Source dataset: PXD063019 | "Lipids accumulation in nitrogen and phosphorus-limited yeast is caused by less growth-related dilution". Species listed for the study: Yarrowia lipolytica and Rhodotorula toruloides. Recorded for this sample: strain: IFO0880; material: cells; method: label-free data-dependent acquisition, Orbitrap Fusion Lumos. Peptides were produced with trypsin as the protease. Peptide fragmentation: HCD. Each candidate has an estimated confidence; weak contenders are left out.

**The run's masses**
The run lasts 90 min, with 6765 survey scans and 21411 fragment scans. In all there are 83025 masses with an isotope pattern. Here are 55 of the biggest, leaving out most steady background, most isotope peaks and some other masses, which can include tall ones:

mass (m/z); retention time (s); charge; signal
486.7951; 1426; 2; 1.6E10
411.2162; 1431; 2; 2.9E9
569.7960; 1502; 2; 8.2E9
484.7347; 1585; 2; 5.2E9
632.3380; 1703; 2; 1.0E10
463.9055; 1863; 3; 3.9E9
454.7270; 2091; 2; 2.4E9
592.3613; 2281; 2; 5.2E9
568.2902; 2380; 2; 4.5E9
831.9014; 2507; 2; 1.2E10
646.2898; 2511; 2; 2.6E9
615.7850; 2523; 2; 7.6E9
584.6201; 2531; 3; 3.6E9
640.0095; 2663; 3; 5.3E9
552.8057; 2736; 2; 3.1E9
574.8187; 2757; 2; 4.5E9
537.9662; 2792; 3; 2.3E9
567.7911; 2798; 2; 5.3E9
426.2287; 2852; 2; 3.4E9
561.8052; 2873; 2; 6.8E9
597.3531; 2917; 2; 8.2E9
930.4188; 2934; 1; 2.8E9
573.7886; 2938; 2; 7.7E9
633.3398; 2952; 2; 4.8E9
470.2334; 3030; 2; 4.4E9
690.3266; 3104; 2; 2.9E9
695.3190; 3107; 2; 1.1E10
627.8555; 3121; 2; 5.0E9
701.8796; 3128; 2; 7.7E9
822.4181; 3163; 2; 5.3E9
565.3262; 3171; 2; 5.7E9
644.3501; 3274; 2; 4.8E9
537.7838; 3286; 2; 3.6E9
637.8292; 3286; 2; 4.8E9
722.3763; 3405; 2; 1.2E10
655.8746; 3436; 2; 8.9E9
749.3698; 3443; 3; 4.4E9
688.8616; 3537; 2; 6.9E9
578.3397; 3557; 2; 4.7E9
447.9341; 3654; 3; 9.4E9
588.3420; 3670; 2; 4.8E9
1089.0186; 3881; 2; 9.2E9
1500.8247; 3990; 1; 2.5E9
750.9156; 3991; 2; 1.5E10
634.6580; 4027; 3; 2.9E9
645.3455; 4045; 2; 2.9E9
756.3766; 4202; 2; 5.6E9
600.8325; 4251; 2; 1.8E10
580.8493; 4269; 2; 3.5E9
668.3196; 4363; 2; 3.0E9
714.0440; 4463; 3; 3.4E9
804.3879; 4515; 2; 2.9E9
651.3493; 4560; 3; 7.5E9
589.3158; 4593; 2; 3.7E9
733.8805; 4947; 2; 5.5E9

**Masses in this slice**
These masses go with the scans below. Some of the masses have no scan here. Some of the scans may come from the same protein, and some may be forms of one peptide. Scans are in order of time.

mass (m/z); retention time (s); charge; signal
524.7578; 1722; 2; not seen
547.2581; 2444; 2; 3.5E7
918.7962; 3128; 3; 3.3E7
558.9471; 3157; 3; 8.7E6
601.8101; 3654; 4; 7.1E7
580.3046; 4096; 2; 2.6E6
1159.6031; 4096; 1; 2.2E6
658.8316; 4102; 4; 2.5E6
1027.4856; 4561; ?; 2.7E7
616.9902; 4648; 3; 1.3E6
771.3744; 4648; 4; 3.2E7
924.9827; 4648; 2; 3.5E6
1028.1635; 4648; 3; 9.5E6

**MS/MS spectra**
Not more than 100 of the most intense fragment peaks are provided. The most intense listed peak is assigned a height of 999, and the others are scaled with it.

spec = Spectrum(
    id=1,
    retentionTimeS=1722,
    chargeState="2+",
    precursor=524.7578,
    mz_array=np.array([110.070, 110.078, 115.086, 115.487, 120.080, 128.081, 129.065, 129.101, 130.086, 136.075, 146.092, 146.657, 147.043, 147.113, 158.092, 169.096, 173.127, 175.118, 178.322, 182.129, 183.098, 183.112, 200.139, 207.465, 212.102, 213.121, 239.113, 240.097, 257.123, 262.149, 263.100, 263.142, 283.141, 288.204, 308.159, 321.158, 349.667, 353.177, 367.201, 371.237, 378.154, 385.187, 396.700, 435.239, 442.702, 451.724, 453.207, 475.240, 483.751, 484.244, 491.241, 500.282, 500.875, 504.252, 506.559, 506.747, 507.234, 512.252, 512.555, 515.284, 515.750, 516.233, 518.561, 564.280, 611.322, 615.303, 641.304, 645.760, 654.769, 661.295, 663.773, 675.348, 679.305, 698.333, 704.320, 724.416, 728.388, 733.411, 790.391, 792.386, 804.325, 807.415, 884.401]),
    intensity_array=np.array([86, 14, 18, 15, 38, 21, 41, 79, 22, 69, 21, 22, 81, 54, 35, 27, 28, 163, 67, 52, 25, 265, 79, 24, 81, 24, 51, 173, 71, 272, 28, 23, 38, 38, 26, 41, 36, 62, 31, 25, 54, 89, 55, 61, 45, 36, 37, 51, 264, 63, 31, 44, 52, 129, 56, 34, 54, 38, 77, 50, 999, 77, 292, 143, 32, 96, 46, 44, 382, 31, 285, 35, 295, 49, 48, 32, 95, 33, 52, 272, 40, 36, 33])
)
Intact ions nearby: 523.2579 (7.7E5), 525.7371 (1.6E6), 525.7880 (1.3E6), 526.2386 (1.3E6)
Call: QQLDEM(+15.99)IR
Confidence: 0.99
Alternative assignments: none in contention
Fragment ions: 515.750 p-H2O++ | 679.305 y5 | 792.386 y6 | 240.097 b2-NH3 | 175.118 y1 | 564.280 y4 | 615.303 y5-CH4SO | 728.388 y6-CH4SO | 257.123 b2 | 353.177 b3-NH3 | 435.239 y3 | 396.700 y6++ | 239.113 b2-H2O | 500.282 y4-CH4SO | 288.204 y2 | 451.724 y7-H2O++ | 158.092 y1-NH3 | 661.295 y5-H2O | 371.237 y3-CH4SO

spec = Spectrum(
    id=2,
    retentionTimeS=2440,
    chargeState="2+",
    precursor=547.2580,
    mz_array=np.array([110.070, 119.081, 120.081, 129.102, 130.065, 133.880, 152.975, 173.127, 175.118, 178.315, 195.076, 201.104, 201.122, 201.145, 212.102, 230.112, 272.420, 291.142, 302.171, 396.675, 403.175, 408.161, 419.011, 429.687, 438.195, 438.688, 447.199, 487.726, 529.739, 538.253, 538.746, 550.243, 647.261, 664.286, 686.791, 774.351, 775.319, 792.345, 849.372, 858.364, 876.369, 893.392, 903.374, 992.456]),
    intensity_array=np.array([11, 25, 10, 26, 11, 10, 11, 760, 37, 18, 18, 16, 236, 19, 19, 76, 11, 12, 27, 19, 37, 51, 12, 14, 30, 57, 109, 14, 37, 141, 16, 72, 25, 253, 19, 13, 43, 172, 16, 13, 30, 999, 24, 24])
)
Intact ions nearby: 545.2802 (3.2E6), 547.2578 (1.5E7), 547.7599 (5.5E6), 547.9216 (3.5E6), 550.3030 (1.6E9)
Call: TVTQNFC(+125.05)R
Confidence: 0.99
Alternative assignments: none in contention
Fragment ions: 893.392 y6 | 173.127 a2 | 664.286 y4 | 201.122 b2 | 792.345 y5 | 538.253 p-H2O++ | 447.199 y6++ | 230.112 int(TQ) | 550.243 y3 | 438.688 y6-NH3++ | 775.319 y5-NH3 | 403.175 y2 | 175.118 y1 | 876.369 y6-NH3 | 438.195 y6-H2O++ | 302.171 b3 | 647.261 y4-NH3 | 992.456 y7 | 212.102 int(TQ-H2O) | 396.675 y5++ | 538.746 p-NH3++ | 487.726 y7-H2O++ | 120.081 immonium F

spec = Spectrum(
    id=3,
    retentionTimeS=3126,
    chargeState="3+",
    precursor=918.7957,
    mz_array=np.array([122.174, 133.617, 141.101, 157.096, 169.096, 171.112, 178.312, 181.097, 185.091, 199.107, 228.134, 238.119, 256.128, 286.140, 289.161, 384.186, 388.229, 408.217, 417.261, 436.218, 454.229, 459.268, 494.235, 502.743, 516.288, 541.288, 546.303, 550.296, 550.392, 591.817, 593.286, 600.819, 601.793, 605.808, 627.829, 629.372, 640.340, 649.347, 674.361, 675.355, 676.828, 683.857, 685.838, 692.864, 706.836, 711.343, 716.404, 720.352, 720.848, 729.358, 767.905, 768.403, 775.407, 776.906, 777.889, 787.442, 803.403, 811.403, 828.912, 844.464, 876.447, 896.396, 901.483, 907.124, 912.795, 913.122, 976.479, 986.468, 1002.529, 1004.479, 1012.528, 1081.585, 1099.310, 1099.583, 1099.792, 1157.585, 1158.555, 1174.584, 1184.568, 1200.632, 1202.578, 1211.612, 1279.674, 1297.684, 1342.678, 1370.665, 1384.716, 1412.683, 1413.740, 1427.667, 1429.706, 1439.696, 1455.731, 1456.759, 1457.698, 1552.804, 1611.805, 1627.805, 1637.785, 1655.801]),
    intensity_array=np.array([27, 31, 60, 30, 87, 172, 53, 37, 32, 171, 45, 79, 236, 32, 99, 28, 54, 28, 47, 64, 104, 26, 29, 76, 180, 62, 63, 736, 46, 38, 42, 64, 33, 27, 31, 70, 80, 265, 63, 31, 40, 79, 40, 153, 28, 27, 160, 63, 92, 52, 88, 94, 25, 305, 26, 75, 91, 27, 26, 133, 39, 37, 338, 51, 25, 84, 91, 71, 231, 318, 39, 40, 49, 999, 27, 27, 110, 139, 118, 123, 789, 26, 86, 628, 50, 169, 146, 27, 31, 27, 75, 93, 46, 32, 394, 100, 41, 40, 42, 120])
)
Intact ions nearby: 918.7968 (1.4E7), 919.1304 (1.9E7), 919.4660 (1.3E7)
Call: RFLEQENSPTPASPTPTGGASLGAVGGR
Confidence: 0.99
Alternative assignments: none in contention
Fragment ions: 1099.583 y13 | 1202.578 b10 | 550.296 y13++ | 1297.684 y15 | 1457.698 b13 | 901.483 y11 | 1004.479 b8 | 776.906 y18++ | 649.347 y15++ | 256.128 int(PAS) | 1002.529 y12 | 516.288 y6 | 171.112 int(LG) | 199.107 int(PT) | 1370.665 b12 | 716.404 y8 | 692.864 y16++ | 1384.716 y16 | 1174.584 a10 | 844.464 y10 | 1200.632 y14 | 1655.801 b15 | 1184.568 b10-H2O | 454.229 int(PTPAS) | 1552.804 y18 | 289.161 y3 | 768.403 y18-H2O++ M+1 | 1439.696 b13-H2O | 720.848 b13-H2O++ M+1 | 803.403 b6 | 976.479 a8 | 767.905 y18-H2O++ | 169.096 int(PA) | 1279.674 y15-H2O | 913.122 p-NH3+++ | 640.340 y15-H2O++ | 683.857 y16-H2O++ | 238.119 int(PAS-H2O) | 502.743 b8++ | 787.442 y9 | 1429.706 a13 | 986.468 b8-H2O | 629.372 y7 | 600.819 y14++ | 720.352 b13-H2O++ | 674.361 b5 | 546.303 b4 | 541.288 y13-H2O++ | 141.101 int(PA-CO) | 388.229 y4 | 729.358 b13++ | 1342.678 a12 | 417.261 b3 | 228.134 int(GAV) | 1637.785 b15-H2O | 676.828 b12-H2O++ | 685.838 b12++ | 1627.805 a15 | 591.817 y14-H2O++ | 181.097 int(PT-H2O) | 601.793 b10++ | 185.091 int(SP) | 286.140 int(SPT) | 157.096 int(VG) | 384.186 int(PTGGA) | 459.268 y5 | 912.795 p-H2O+++ | 775.407 a6

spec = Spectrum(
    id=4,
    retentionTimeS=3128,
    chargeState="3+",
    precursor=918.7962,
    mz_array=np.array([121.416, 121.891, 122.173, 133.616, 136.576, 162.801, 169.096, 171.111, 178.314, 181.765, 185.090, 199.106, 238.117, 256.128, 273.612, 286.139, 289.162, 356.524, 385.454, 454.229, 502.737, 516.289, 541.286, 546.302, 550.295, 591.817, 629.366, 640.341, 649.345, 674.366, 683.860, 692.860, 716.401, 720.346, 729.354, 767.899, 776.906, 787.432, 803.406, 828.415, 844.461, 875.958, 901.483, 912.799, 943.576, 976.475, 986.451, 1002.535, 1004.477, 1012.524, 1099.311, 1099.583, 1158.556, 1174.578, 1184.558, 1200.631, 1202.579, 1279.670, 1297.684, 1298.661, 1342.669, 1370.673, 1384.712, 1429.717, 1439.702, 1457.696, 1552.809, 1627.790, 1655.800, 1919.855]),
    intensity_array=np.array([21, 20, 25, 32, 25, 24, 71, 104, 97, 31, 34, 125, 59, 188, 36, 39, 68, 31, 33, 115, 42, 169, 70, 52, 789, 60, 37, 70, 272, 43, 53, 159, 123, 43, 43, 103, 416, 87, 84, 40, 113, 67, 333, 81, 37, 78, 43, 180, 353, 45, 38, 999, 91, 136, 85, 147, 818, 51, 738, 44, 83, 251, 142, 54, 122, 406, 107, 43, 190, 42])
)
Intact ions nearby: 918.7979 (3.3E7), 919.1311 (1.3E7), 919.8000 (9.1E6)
Same precursor as scan 3 and at about the same time. The peaks in common include scan 3's y13++, y14, y15, y15++, y16, y16++, y18 and y18++.
Call: RFLEQENSPTPASPTPTGGASLGAVGGR
Confidence: 0.99
Alternative assignments: none in contention
Fragment ions: 1099.583 y13 | 1202.579 b10 | 550.295 y13++ | 1297.684 y15 | 776.906 y18++ | 1457.696 b13 | 1004.477 b8 | 901.483 y11 | 649.345 y15++ | 1370.673 b12 | 1655.800 b15 | 256.128 int(PAS) | 1002.535 y12 | 516.289 y6 | 692.860 y16++ | 1200.631 y14 | 1384.712 y16 | 1174.578 a10 | 199.106 int(PT) | 716.401 y8 | 1439.702 b13-H2O | 454.229 int(PTPAS) | 844.461 y10 | 1552.809 y18 | 171.111 int(LG) | 767.899 y18-H2O++ | 787.432 y9 | 1184.558 b10-H2O | 803.406 b6 | 1342.669 a12 | 912.799 p-H2O+++ | 169.096 int(PA) | 541.286 y13-H2O++ | 640.341 y15-H2O++ | 289.162 y3 | 875.958 y20++ | 591.817 y14-H2O++ | 238.117 int(PAS-H2O) | 683.860 y16-H2O++ | 546.302 b4 | 1279.670 y15-H2O | 729.354 b13++ | 720.346 b13-H2O++ | 674.366 b5 | 502.737 b8++ | 286.139 int(SPT) | 629.366 y7 | 185.090 int(SP)

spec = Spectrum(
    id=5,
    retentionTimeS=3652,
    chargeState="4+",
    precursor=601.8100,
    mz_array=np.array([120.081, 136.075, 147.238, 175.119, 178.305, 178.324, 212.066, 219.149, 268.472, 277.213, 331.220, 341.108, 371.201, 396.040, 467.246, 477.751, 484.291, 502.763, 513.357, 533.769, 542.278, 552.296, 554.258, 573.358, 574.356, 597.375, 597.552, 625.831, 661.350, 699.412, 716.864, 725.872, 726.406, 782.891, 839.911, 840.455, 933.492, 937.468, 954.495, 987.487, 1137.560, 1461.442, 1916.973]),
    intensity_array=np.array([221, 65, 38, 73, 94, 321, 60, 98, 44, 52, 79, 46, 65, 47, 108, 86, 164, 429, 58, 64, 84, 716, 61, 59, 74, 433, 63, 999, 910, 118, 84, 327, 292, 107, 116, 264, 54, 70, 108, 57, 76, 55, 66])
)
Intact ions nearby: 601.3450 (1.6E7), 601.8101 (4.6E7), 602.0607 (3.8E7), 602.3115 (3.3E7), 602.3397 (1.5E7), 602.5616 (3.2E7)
Call: VRDLLENNEAFVAASVESERR
Confidence: 0.99
Alternative assignments: none in contention
Fragment ions: 625.831 y11++ | 661.350 y12++ | 552.296 y10++ | 597.375 b5 | 502.763 y9++ | 725.872 y13++ | 726.406 b6 | 840.455 b7 | 120.081 b2-NH3++ | 484.291 b4 | 839.911 y15++ | 467.246 y8++ | 954.495 b8 | 782.891 y14++ | 477.751 b8++ | 716.864 y13-H2O++ | 542.278 b9++ | 331.220 y2 | 1137.560 b10-NH3 | 175.119 y1 | 937.468 b8-NH3 | 371.201 b3 | 533.769 b9-NH3++ | 597.552 p-NH3++++ | 987.487 y9-NH3 | 933.492 y8

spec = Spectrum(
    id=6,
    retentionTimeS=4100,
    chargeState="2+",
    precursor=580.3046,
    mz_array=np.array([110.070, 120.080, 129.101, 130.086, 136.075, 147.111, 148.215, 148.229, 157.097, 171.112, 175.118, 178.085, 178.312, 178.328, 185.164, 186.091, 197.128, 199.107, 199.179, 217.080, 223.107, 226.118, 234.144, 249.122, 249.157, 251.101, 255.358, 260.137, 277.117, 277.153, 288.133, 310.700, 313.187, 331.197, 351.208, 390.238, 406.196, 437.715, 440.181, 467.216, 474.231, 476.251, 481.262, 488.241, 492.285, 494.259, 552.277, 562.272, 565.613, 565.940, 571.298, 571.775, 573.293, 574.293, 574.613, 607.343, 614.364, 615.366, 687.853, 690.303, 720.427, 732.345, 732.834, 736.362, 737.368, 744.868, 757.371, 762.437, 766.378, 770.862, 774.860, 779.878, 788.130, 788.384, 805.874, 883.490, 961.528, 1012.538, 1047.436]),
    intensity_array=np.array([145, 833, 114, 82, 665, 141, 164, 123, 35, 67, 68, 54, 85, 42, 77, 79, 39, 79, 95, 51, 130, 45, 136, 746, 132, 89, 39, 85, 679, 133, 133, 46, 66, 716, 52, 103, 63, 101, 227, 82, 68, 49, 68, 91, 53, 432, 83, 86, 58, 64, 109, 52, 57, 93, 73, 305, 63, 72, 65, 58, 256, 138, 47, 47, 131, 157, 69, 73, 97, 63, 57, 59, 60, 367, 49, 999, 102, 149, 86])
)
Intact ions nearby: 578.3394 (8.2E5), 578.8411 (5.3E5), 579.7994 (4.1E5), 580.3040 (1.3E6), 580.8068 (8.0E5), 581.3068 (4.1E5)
Call: FEYLLYPSK
Confidence: 0.99
Alternative assignments: none in contention
Fragment ions: 883.490 y7 | 120.080 immonium F | 249.122 a2 | 331.197 y3 | 277.117 b2 | 136.075 immonium Y | 494.259 y4 | 607.343 y5 | 720.427 y6 | 440.181 b3 | 1012.538 y8 | 147.111 y1 | 234.144 y2 | 277.153 int(YL) | 249.157 int(YL-CO) | 129.101 y1-H2O | 571.298 p-H2O++ | 390.238 int(YLL) | 130.086 y1-NH3 | 313.187 y3-H2O | 406.196 int(EYL) | 476.251 y4-H2O

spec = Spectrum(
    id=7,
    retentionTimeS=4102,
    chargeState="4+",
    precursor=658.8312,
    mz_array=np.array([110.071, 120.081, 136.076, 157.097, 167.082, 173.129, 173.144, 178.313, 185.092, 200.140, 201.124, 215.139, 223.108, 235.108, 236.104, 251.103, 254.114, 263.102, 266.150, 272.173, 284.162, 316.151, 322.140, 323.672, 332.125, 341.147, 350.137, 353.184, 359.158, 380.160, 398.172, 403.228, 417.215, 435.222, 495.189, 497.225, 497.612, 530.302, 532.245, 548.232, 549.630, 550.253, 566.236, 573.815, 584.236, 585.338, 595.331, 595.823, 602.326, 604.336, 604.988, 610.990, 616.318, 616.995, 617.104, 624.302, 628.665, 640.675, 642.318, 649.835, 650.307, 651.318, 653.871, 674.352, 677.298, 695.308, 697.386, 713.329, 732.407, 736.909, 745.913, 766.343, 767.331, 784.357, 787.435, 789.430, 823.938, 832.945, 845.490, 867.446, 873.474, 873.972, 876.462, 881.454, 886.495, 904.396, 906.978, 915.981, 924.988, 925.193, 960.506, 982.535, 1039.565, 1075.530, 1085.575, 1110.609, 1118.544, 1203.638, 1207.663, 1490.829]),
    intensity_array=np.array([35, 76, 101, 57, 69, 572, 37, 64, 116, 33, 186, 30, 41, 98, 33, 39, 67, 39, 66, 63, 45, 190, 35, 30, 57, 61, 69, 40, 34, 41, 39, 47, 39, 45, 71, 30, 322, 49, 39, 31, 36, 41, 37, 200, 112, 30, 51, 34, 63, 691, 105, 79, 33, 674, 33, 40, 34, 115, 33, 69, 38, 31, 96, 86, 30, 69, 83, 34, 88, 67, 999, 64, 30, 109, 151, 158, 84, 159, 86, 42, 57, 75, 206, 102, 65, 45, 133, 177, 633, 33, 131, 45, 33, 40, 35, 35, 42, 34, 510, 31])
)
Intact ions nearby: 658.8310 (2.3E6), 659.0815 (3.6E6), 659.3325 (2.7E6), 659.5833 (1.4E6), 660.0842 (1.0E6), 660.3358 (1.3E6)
Call: SLDFSYAPSSSPSVPAGHLFSTHLK
Confidence: 0.99
Alternative assignments: none in contention
Fragment ions: 745.913 y14++ | 604.336 y11++ | 616.995 y18+++ | 924.988 y18++ | 173.129 a2 | 1207.663 y11 | 497.612 y14+++ | 876.462 y17++ | 316.151 b3 | 201.124 b2 | 915.981 y18-H2O++ | 832.945 y16++ | 789.430 y15++ | 960.506 y19++ | 185.092 int(PS) | 640.675 y19+++ | 784.357 b7 | 136.076 immonium Y | 235.108 int(FS) | 653.871 y12++ | 732.407 y6 | 845.490 y7 | 823.938 y16-H2O++ | 697.386 y13++ | 120.081 immonium F | 167.082 int(PS-H2O) | 350.137 int(DFS) | 695.308 b6-H2O | 736.909 y14-H2O++ | 266.150 int(PSV-H2O) | 766.343 b7-H2O | 157.097 int(PS-CO) | 332.125 int(DFS-H2O) | 595.331 y11-H2O++ | 403.228 y11+++ | 284.162 int(PSV) | 1118.544 b22++ | 550.253 b5 | 223.108 int(SY-CO) | 380.160 int(FSY-H2O) | 251.103 int(SY) | 263.102 int(DF) | 398.172 int(FSY) | 532.245 b5-H2O | 110.071 immonium H | 322.140 int(SYA) | 1110.609 y10 | 359.158 int(PSSS) | 595.823 y11-NH3++ | 1039.565 y9 | 1490.829 y14 | 585.338 y5

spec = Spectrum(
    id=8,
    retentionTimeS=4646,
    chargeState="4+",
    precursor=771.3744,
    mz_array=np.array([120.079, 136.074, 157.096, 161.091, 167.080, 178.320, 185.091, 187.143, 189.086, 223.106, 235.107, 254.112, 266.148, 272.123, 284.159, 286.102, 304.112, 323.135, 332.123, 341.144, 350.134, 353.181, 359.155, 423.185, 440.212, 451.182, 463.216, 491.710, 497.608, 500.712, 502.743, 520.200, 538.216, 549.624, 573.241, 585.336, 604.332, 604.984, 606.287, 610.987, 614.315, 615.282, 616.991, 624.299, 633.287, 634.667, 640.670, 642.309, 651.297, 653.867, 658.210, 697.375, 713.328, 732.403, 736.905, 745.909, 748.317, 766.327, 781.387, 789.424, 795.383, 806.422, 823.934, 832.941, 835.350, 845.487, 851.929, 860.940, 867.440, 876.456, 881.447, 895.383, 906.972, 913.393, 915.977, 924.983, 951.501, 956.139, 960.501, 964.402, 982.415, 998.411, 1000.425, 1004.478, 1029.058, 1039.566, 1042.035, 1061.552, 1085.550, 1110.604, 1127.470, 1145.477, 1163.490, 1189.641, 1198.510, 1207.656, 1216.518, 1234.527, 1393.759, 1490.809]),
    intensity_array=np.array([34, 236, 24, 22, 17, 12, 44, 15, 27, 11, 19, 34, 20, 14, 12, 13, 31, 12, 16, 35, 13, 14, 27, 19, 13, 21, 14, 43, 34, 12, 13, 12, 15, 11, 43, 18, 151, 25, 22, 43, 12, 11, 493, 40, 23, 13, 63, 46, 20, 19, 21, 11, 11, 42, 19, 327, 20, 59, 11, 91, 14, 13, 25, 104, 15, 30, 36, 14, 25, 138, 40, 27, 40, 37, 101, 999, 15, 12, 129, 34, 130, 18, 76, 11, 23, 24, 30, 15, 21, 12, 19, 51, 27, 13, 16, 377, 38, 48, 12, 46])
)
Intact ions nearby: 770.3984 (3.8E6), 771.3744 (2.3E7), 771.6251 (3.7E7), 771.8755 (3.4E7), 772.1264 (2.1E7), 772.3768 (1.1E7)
Compared with scan 7, the neutral mass is about 450.17 Da heavier. The peaks in common include scan 7's y14+++, y15++, y16++, y17++, y18++, y18+++, y19++ and y19+++. Moved by the same mass: scan 7's b2 to 651.297 (b6 here), b3 to 766.327 (b7 here), b5 to 1000.425 (b9 here), b7 to 1234.527 (b11 here).
Call: TSDFSLDFSYAPSSSPSVPAGHLFSTHLK
Confidence: 0.99
Alternative assignments: none in contention
Fragment ions: 924.983 y18++ | 616.991 y18+++ | 1207.656 y11 | 745.909 y14++ | 136.074 immonium Y | 604.332 y11++ | 876.456 y17++ | 982.415 b9-H2O | 960.501 y19++ | 832.941 y16++ | 915.977 y18-H2O++ | 789.424 y15++ | 1000.425 b9 | 640.670 y19+++ | 766.327 b7 | 1145.477 b10-H2O | 1234.527 b11 | 1490.809 y14 | 185.091 int(PS) | 732.403 y6 | 1216.518 b11-H2O | 913.393 b8 | 120.079 immonium F | 497.608 y14+++ | 254.112 int(PSS-H2O) | 304.112 b3 | 845.487 y7 | 1042.035 y20++ | 359.155 int(PSSS) | 895.383 b8-H2O | 189.086 b2 | 1163.490 b10 | 823.934 y16-H2O++ | 1039.566 y9 | 157.096 int(PS-CO) | 633.287 b6-H2O | 161.091 a2 | 1085.550 y21++ | 451.182 b4 | 748.317 b7-H2O | 651.297 b6 | 266.148 int(PSV-H2O) | 235.107 int(FS) | 736.905 y14-H2O++ | 653.867 y12++ | 423.185 a4 | 585.336 y5 | 167.080 int(PS-H2O) | 332.123 int(SDF-H2O) | 538.216 b5 | 951.501 y19-H2O++ | 272.123 int(PSS) | 463.216 int(DFSL) | 1189.641 y11-H2O | 286.102 b3-H2O | 350.134 int(SDF) | 284.159 int(PSV) | 1393.759 y13 | 520.200 b5-H2O | 1110.604 y10 | 697.375 y13++

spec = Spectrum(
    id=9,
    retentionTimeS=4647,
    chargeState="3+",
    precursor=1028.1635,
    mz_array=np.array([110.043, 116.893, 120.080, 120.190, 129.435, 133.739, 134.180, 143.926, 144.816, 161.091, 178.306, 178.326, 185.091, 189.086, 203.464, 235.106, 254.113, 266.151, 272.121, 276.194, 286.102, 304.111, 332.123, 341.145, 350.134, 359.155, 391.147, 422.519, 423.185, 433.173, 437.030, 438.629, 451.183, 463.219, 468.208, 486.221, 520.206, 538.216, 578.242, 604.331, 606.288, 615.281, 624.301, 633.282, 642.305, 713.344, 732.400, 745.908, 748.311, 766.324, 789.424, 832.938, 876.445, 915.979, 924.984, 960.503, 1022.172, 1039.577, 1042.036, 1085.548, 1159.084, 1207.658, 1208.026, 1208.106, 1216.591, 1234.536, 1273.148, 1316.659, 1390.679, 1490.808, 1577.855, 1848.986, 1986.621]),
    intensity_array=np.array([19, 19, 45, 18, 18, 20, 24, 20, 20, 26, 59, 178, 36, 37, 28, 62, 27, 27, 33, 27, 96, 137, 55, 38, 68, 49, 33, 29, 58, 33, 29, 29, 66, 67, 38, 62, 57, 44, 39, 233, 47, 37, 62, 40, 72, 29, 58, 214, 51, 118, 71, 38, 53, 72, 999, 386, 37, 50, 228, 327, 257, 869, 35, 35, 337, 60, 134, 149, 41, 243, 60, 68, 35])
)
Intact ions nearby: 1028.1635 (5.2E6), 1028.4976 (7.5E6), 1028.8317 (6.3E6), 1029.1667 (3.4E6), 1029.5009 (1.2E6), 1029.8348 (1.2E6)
Same neutral mass as scan 8, at another charge and at about the same time. The peaks in common include scan 8's y14++, y15++, y16++, y17++, y18++, y19++, y20++ and y21++.
Call: TSDFSLDFSYAPSSSPSVPAGHLFSTHLK
Confidence: 0.99
Alternative assignments: none in contention
Fragment ions: 924.984 y18++ | 1207.658 y11 | 960.503 y19++ | 1216.591 y23++ | 1085.548 y21++ | 1159.084 y22++ | 1490.808 y14 | 604.331 y11++ | 1042.036 y20++ | 745.908 y14++ | 1316.659 y25++ | 304.111 b3 | 1273.148 y24++ | 766.324 b7 | 286.102 b3-H2O | 915.979 y18-H2O++ | 789.424 y15++ | 350.134 int(SDF) | 1848.986 y18 | 463.219 int(DFSL) | 451.183 b4 | 235.106 int(FS) | 1577.855 y15 | 1234.536 b11 | 732.400 y6 | 423.185 a4 | 520.206 b5-H2O | 332.123 int(SDF-H2O) | 876.445 y17++ | 748.311 b7-H2O | 1039.577 y9 | 359.155 int(PSSS) | 120.080 immonium F | 538.216 b5 | 633.282 b6-H2O | 832.938 y16++ | 1022.172 p-H2O+++ | 189.086 b2 | 185.091 int(PS) | 433.173 b4-H2O | 272.121 int(PSS) | 254.113 int(PSS-H2O) | 161.091 a2

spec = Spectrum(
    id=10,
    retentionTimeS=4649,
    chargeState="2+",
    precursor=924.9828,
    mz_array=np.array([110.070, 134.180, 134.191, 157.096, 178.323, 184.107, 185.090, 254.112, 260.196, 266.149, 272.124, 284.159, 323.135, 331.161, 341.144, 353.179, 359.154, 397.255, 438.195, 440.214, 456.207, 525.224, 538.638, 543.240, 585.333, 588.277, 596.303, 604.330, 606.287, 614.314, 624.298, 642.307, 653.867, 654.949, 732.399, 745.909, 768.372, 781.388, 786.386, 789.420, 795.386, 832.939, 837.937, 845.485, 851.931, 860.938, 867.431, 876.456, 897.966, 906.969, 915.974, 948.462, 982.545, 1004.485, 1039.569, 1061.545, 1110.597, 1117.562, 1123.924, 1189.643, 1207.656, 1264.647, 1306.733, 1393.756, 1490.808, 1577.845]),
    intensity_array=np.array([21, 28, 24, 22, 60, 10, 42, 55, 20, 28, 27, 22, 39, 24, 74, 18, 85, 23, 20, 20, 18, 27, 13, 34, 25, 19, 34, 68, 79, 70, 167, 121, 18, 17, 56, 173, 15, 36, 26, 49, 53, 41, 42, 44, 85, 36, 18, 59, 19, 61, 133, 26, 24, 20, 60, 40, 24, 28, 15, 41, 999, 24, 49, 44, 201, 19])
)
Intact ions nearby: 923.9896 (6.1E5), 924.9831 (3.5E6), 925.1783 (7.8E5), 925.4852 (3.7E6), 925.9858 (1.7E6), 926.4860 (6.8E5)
Against scan 7, the neutral mass is about 783.34 Da lighter. Shared peaks include scan 7's y11, y11++, y12++, y14, y14++, y15++, y16++ and y17++.
Call: PSSSPSVPAGHLFSTHLK
Confidence: 0.99
Alternative assignments: none in contention
Fragment ions: 1207.656 y11 | 1490.808 y14 | 745.909 y14++ | 624.298 b7-H2O | 915.974 p-H2O++ | 642.307 b7 | 359.154 b4 | 851.931 b17++ | 341.144 b4-H2O | 614.314 a7 | 604.330 y11++ | 1039.569 y9 | 876.456 y17++ | 732.399 y6 | 254.112 b3-H2O | 795.386 b16++ | 1306.733 y12 | 789.420 y15++ | 1393.756 y13 | 845.485 y7 | 185.090 b2 | 832.939 y16++ | 1189.643 y11-H2O | 543.240 b6 | 1117.562 b12 | 266.149 int(PSV-H2O) | 525.224 b6-H2O | 272.124 b3 | 786.386 b16-H2O++ | 585.333 y5 | 331.161 a4 | 1264.647 b13 | 982.545 y8 | 1110.597 y10 | 397.255 y3 | 284.159 int(PSV) | 157.096 a2 | 110.070 immonium H | 260.196 y2 | 438.195 b5-H2O | 1004.485 b11 | 1577.845 y15 | 456.207 b5 | 653.867 y12++

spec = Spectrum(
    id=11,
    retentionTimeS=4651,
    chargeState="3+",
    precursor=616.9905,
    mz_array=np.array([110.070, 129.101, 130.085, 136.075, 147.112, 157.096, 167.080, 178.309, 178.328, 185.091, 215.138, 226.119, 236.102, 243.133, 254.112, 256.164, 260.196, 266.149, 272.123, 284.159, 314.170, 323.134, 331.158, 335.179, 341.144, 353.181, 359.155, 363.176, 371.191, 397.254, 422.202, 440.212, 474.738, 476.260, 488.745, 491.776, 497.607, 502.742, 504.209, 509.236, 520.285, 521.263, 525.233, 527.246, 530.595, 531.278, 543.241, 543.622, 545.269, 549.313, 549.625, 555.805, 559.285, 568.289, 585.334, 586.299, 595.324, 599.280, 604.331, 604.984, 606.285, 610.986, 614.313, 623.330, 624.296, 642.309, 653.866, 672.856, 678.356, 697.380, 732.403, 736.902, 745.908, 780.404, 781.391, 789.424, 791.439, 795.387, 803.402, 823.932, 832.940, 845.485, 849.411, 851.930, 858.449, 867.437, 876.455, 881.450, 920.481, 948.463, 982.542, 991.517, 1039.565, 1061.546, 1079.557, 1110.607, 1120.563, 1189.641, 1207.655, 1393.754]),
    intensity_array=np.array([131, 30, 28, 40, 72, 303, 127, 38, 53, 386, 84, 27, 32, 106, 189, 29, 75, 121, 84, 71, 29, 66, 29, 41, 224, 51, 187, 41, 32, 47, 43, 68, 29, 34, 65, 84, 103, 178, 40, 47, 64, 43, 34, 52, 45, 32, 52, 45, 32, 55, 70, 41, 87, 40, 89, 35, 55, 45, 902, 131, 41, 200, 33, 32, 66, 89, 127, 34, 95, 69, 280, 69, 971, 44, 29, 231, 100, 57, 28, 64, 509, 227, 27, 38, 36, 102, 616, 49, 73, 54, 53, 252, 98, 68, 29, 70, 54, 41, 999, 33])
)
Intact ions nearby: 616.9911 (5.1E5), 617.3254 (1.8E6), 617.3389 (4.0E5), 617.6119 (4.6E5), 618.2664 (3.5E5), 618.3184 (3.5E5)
The same neutral mass as scan 10, at another charge and at about the same time. The peaks in common include that scan's y11, y11++, y12++, y13, y14++, y15++, y16++ and y17++.
Call: PSSSPSVPAGHLFSTHLK
Confidence: 0.99
Alternative assignments: none in contention
Fragment ions: 1207.655 y11 | 745.908 y14++ | 604.331 y11++ | 876.455 y17++ | 832.940 y16++ | 185.091 b2 | 157.096 a2 | 732.403 y6 | 789.424 y15++ | 845.485 y7 | 341.144 b4-H2O | 610.986 p-H2O+++ | 254.112 b3-H2O | 359.155 b4 | 502.742 b11++ | 110.070 immonium H | 167.080 b2-H2O | 653.866 y12++ | 266.149 int(PSV-H2O) | 1039.565 y9 | 642.309 b7 | 585.334 y5 | 559.285 b12++ | 272.123 b3 | 491.776 y8++ | 260.196 y2 | 147.112 y1 | 284.159 int(PSV) | 1110.607 y10 | 697.380 y13++ | 736.902 y14-H2O++ | 624.296 b7-H2O | 823.932 y16-H2O++ | 520.285 y9++ | 795.387 b16++ | 595.324 y11-H2O++ | 982.542 y8 | 543.241 b6 | 397.254 y3 | 363.176 int(PAGH) | 555.805 y10++ | 1189.641 y11-H2O | 851.930 b17++ | 476.260 int(PAGHL) | 525.233 b6-H2O | 1393.754 y13 | 614.313 a7 | 623.330 int(PAGHLF) | 371.191 int(SPSV) | 129.101 y1-H2O | 331.158 a4 | 130.085 y1-NH3 | 849.411 b10-H2O | 226.119 int(PAG)

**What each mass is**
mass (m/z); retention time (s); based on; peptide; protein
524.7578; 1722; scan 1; QQLDEM(+15.99)IR; BY PROTMAP: gi|472582732|gb|EMS20403.1| protein of heat shock protein Hsp70 family [Rhodosporidium toruloides NP11] gi|647401986|emb|CDR48293.1| RHTO0S17e00562g1_1 [Rhodosporidium toruloides] (A0A0K3CT81)
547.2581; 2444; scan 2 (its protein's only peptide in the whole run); TVTQNFC(+125.05)R; Protein MAK16 (A0A0K3CS01) (rests on one peptide)
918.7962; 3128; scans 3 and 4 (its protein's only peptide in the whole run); RFLEQENSPTPASPTPTGGASLGAVGGR; M-phase inducer phosphatase (A0A0K3CHD7) (rests on one peptide)
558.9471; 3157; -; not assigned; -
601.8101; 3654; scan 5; VRDLLENNEAFVAASVESERR; BY PROTMAP: gi|472582732|gb|EMS20403.1| protein of heat shock protein Hsp70 family [Rhodosporidium toruloides NP11] gi|647401986|emb|CDR48293.1| RHTO0S17e00562g1_1 [Rhodosporidium toruloides] (A0A0K3CT81)
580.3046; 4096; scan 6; FEYLLYPSK; Fatty acid synthase subunit alpha (A0A0K3C4G6)
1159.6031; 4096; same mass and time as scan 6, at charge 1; FEYLLYPSK; Fatty acid synthase subunit alpha (A0A0K3C4G6)
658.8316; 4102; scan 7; SLDFSYAPSSSPSVPAGHLFSTHLK; BY PROTMAP: gi|472582732|gb|EMS20403.1| protein of heat shock protein Hsp70 family [Rhodosporidium toruloides NP11] gi|647401986|emb|CDR48293.1| RHTO0S17e00562g1_1 [Rhodosporidium toruloides] (A0A0K3CT81)
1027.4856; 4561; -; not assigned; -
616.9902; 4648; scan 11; PSSSPSVPAGHLFSTHLK; BY PROTMAP: gi|472582732|gb|EMS20403.1| protein of heat shock protein Hsp70 family [Rhodosporidium toruloides NP11] gi|647401986|emb|CDR48293.1| RHTO0S17e00562g1_1 [Rhodosporidium toruloides] (A0A0K3CT81)
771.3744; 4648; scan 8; TSDFSLDFSYAPSSSPSVPAGHLFSTHLK; BY PROTMAP: gi|472582732|gb|EMS20403.1| protein of heat shock protein Hsp70 family [Rhodosporidium toruloides NP11] gi|647401986|emb|CDR48293.1| RHTO0S17e00562g1_1 [Rhodosporidium toruloides] (A0A0K3CT81)
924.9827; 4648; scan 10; PSSSPSVPAGHLFSTHLK; BY PROTMAP: gi|472582732|gb|EMS20403.1| protein of heat shock protein Hsp70 family [Rhodosporidium toruloides NP11] gi|647401986|emb|CDR48293.1| RHTO0S17e00562g1_1 [Rhodosporidium toruloides] (A0A0K3CT81)
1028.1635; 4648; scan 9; TSDFSLDFSYAPSSSPSVPAGHLFSTHLK; BY PROTMAP: gi|472582732|gb|EMS20403.1| protein of heat shock protein Hsp70 family [Rhodosporidium toruloides NP11] gi|647401986|emb|CDR48293.1| RHTO0S17e00562g1_1 [Rhodosporidium toruloides] (A0A0K3CT81)

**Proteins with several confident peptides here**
- Scans 1, 5, 7, 8, 9, 10 and 11: 5 peptides of BY PROTMAP: gi|472582732|gb|EMS20403.1| protein of heat shock protein Hsp70 family [Rhodosporidium toruloides NP11] gi|647401986|emb|CDR48293.1| RHTO0S17e00562g1_1 [Rhodosporidium toruloides] (FGENESH: predicted gene_13.127, A0A0K3CT81). These scans cover residues 492-520, 622-629 and 692-712 of its 891 residues.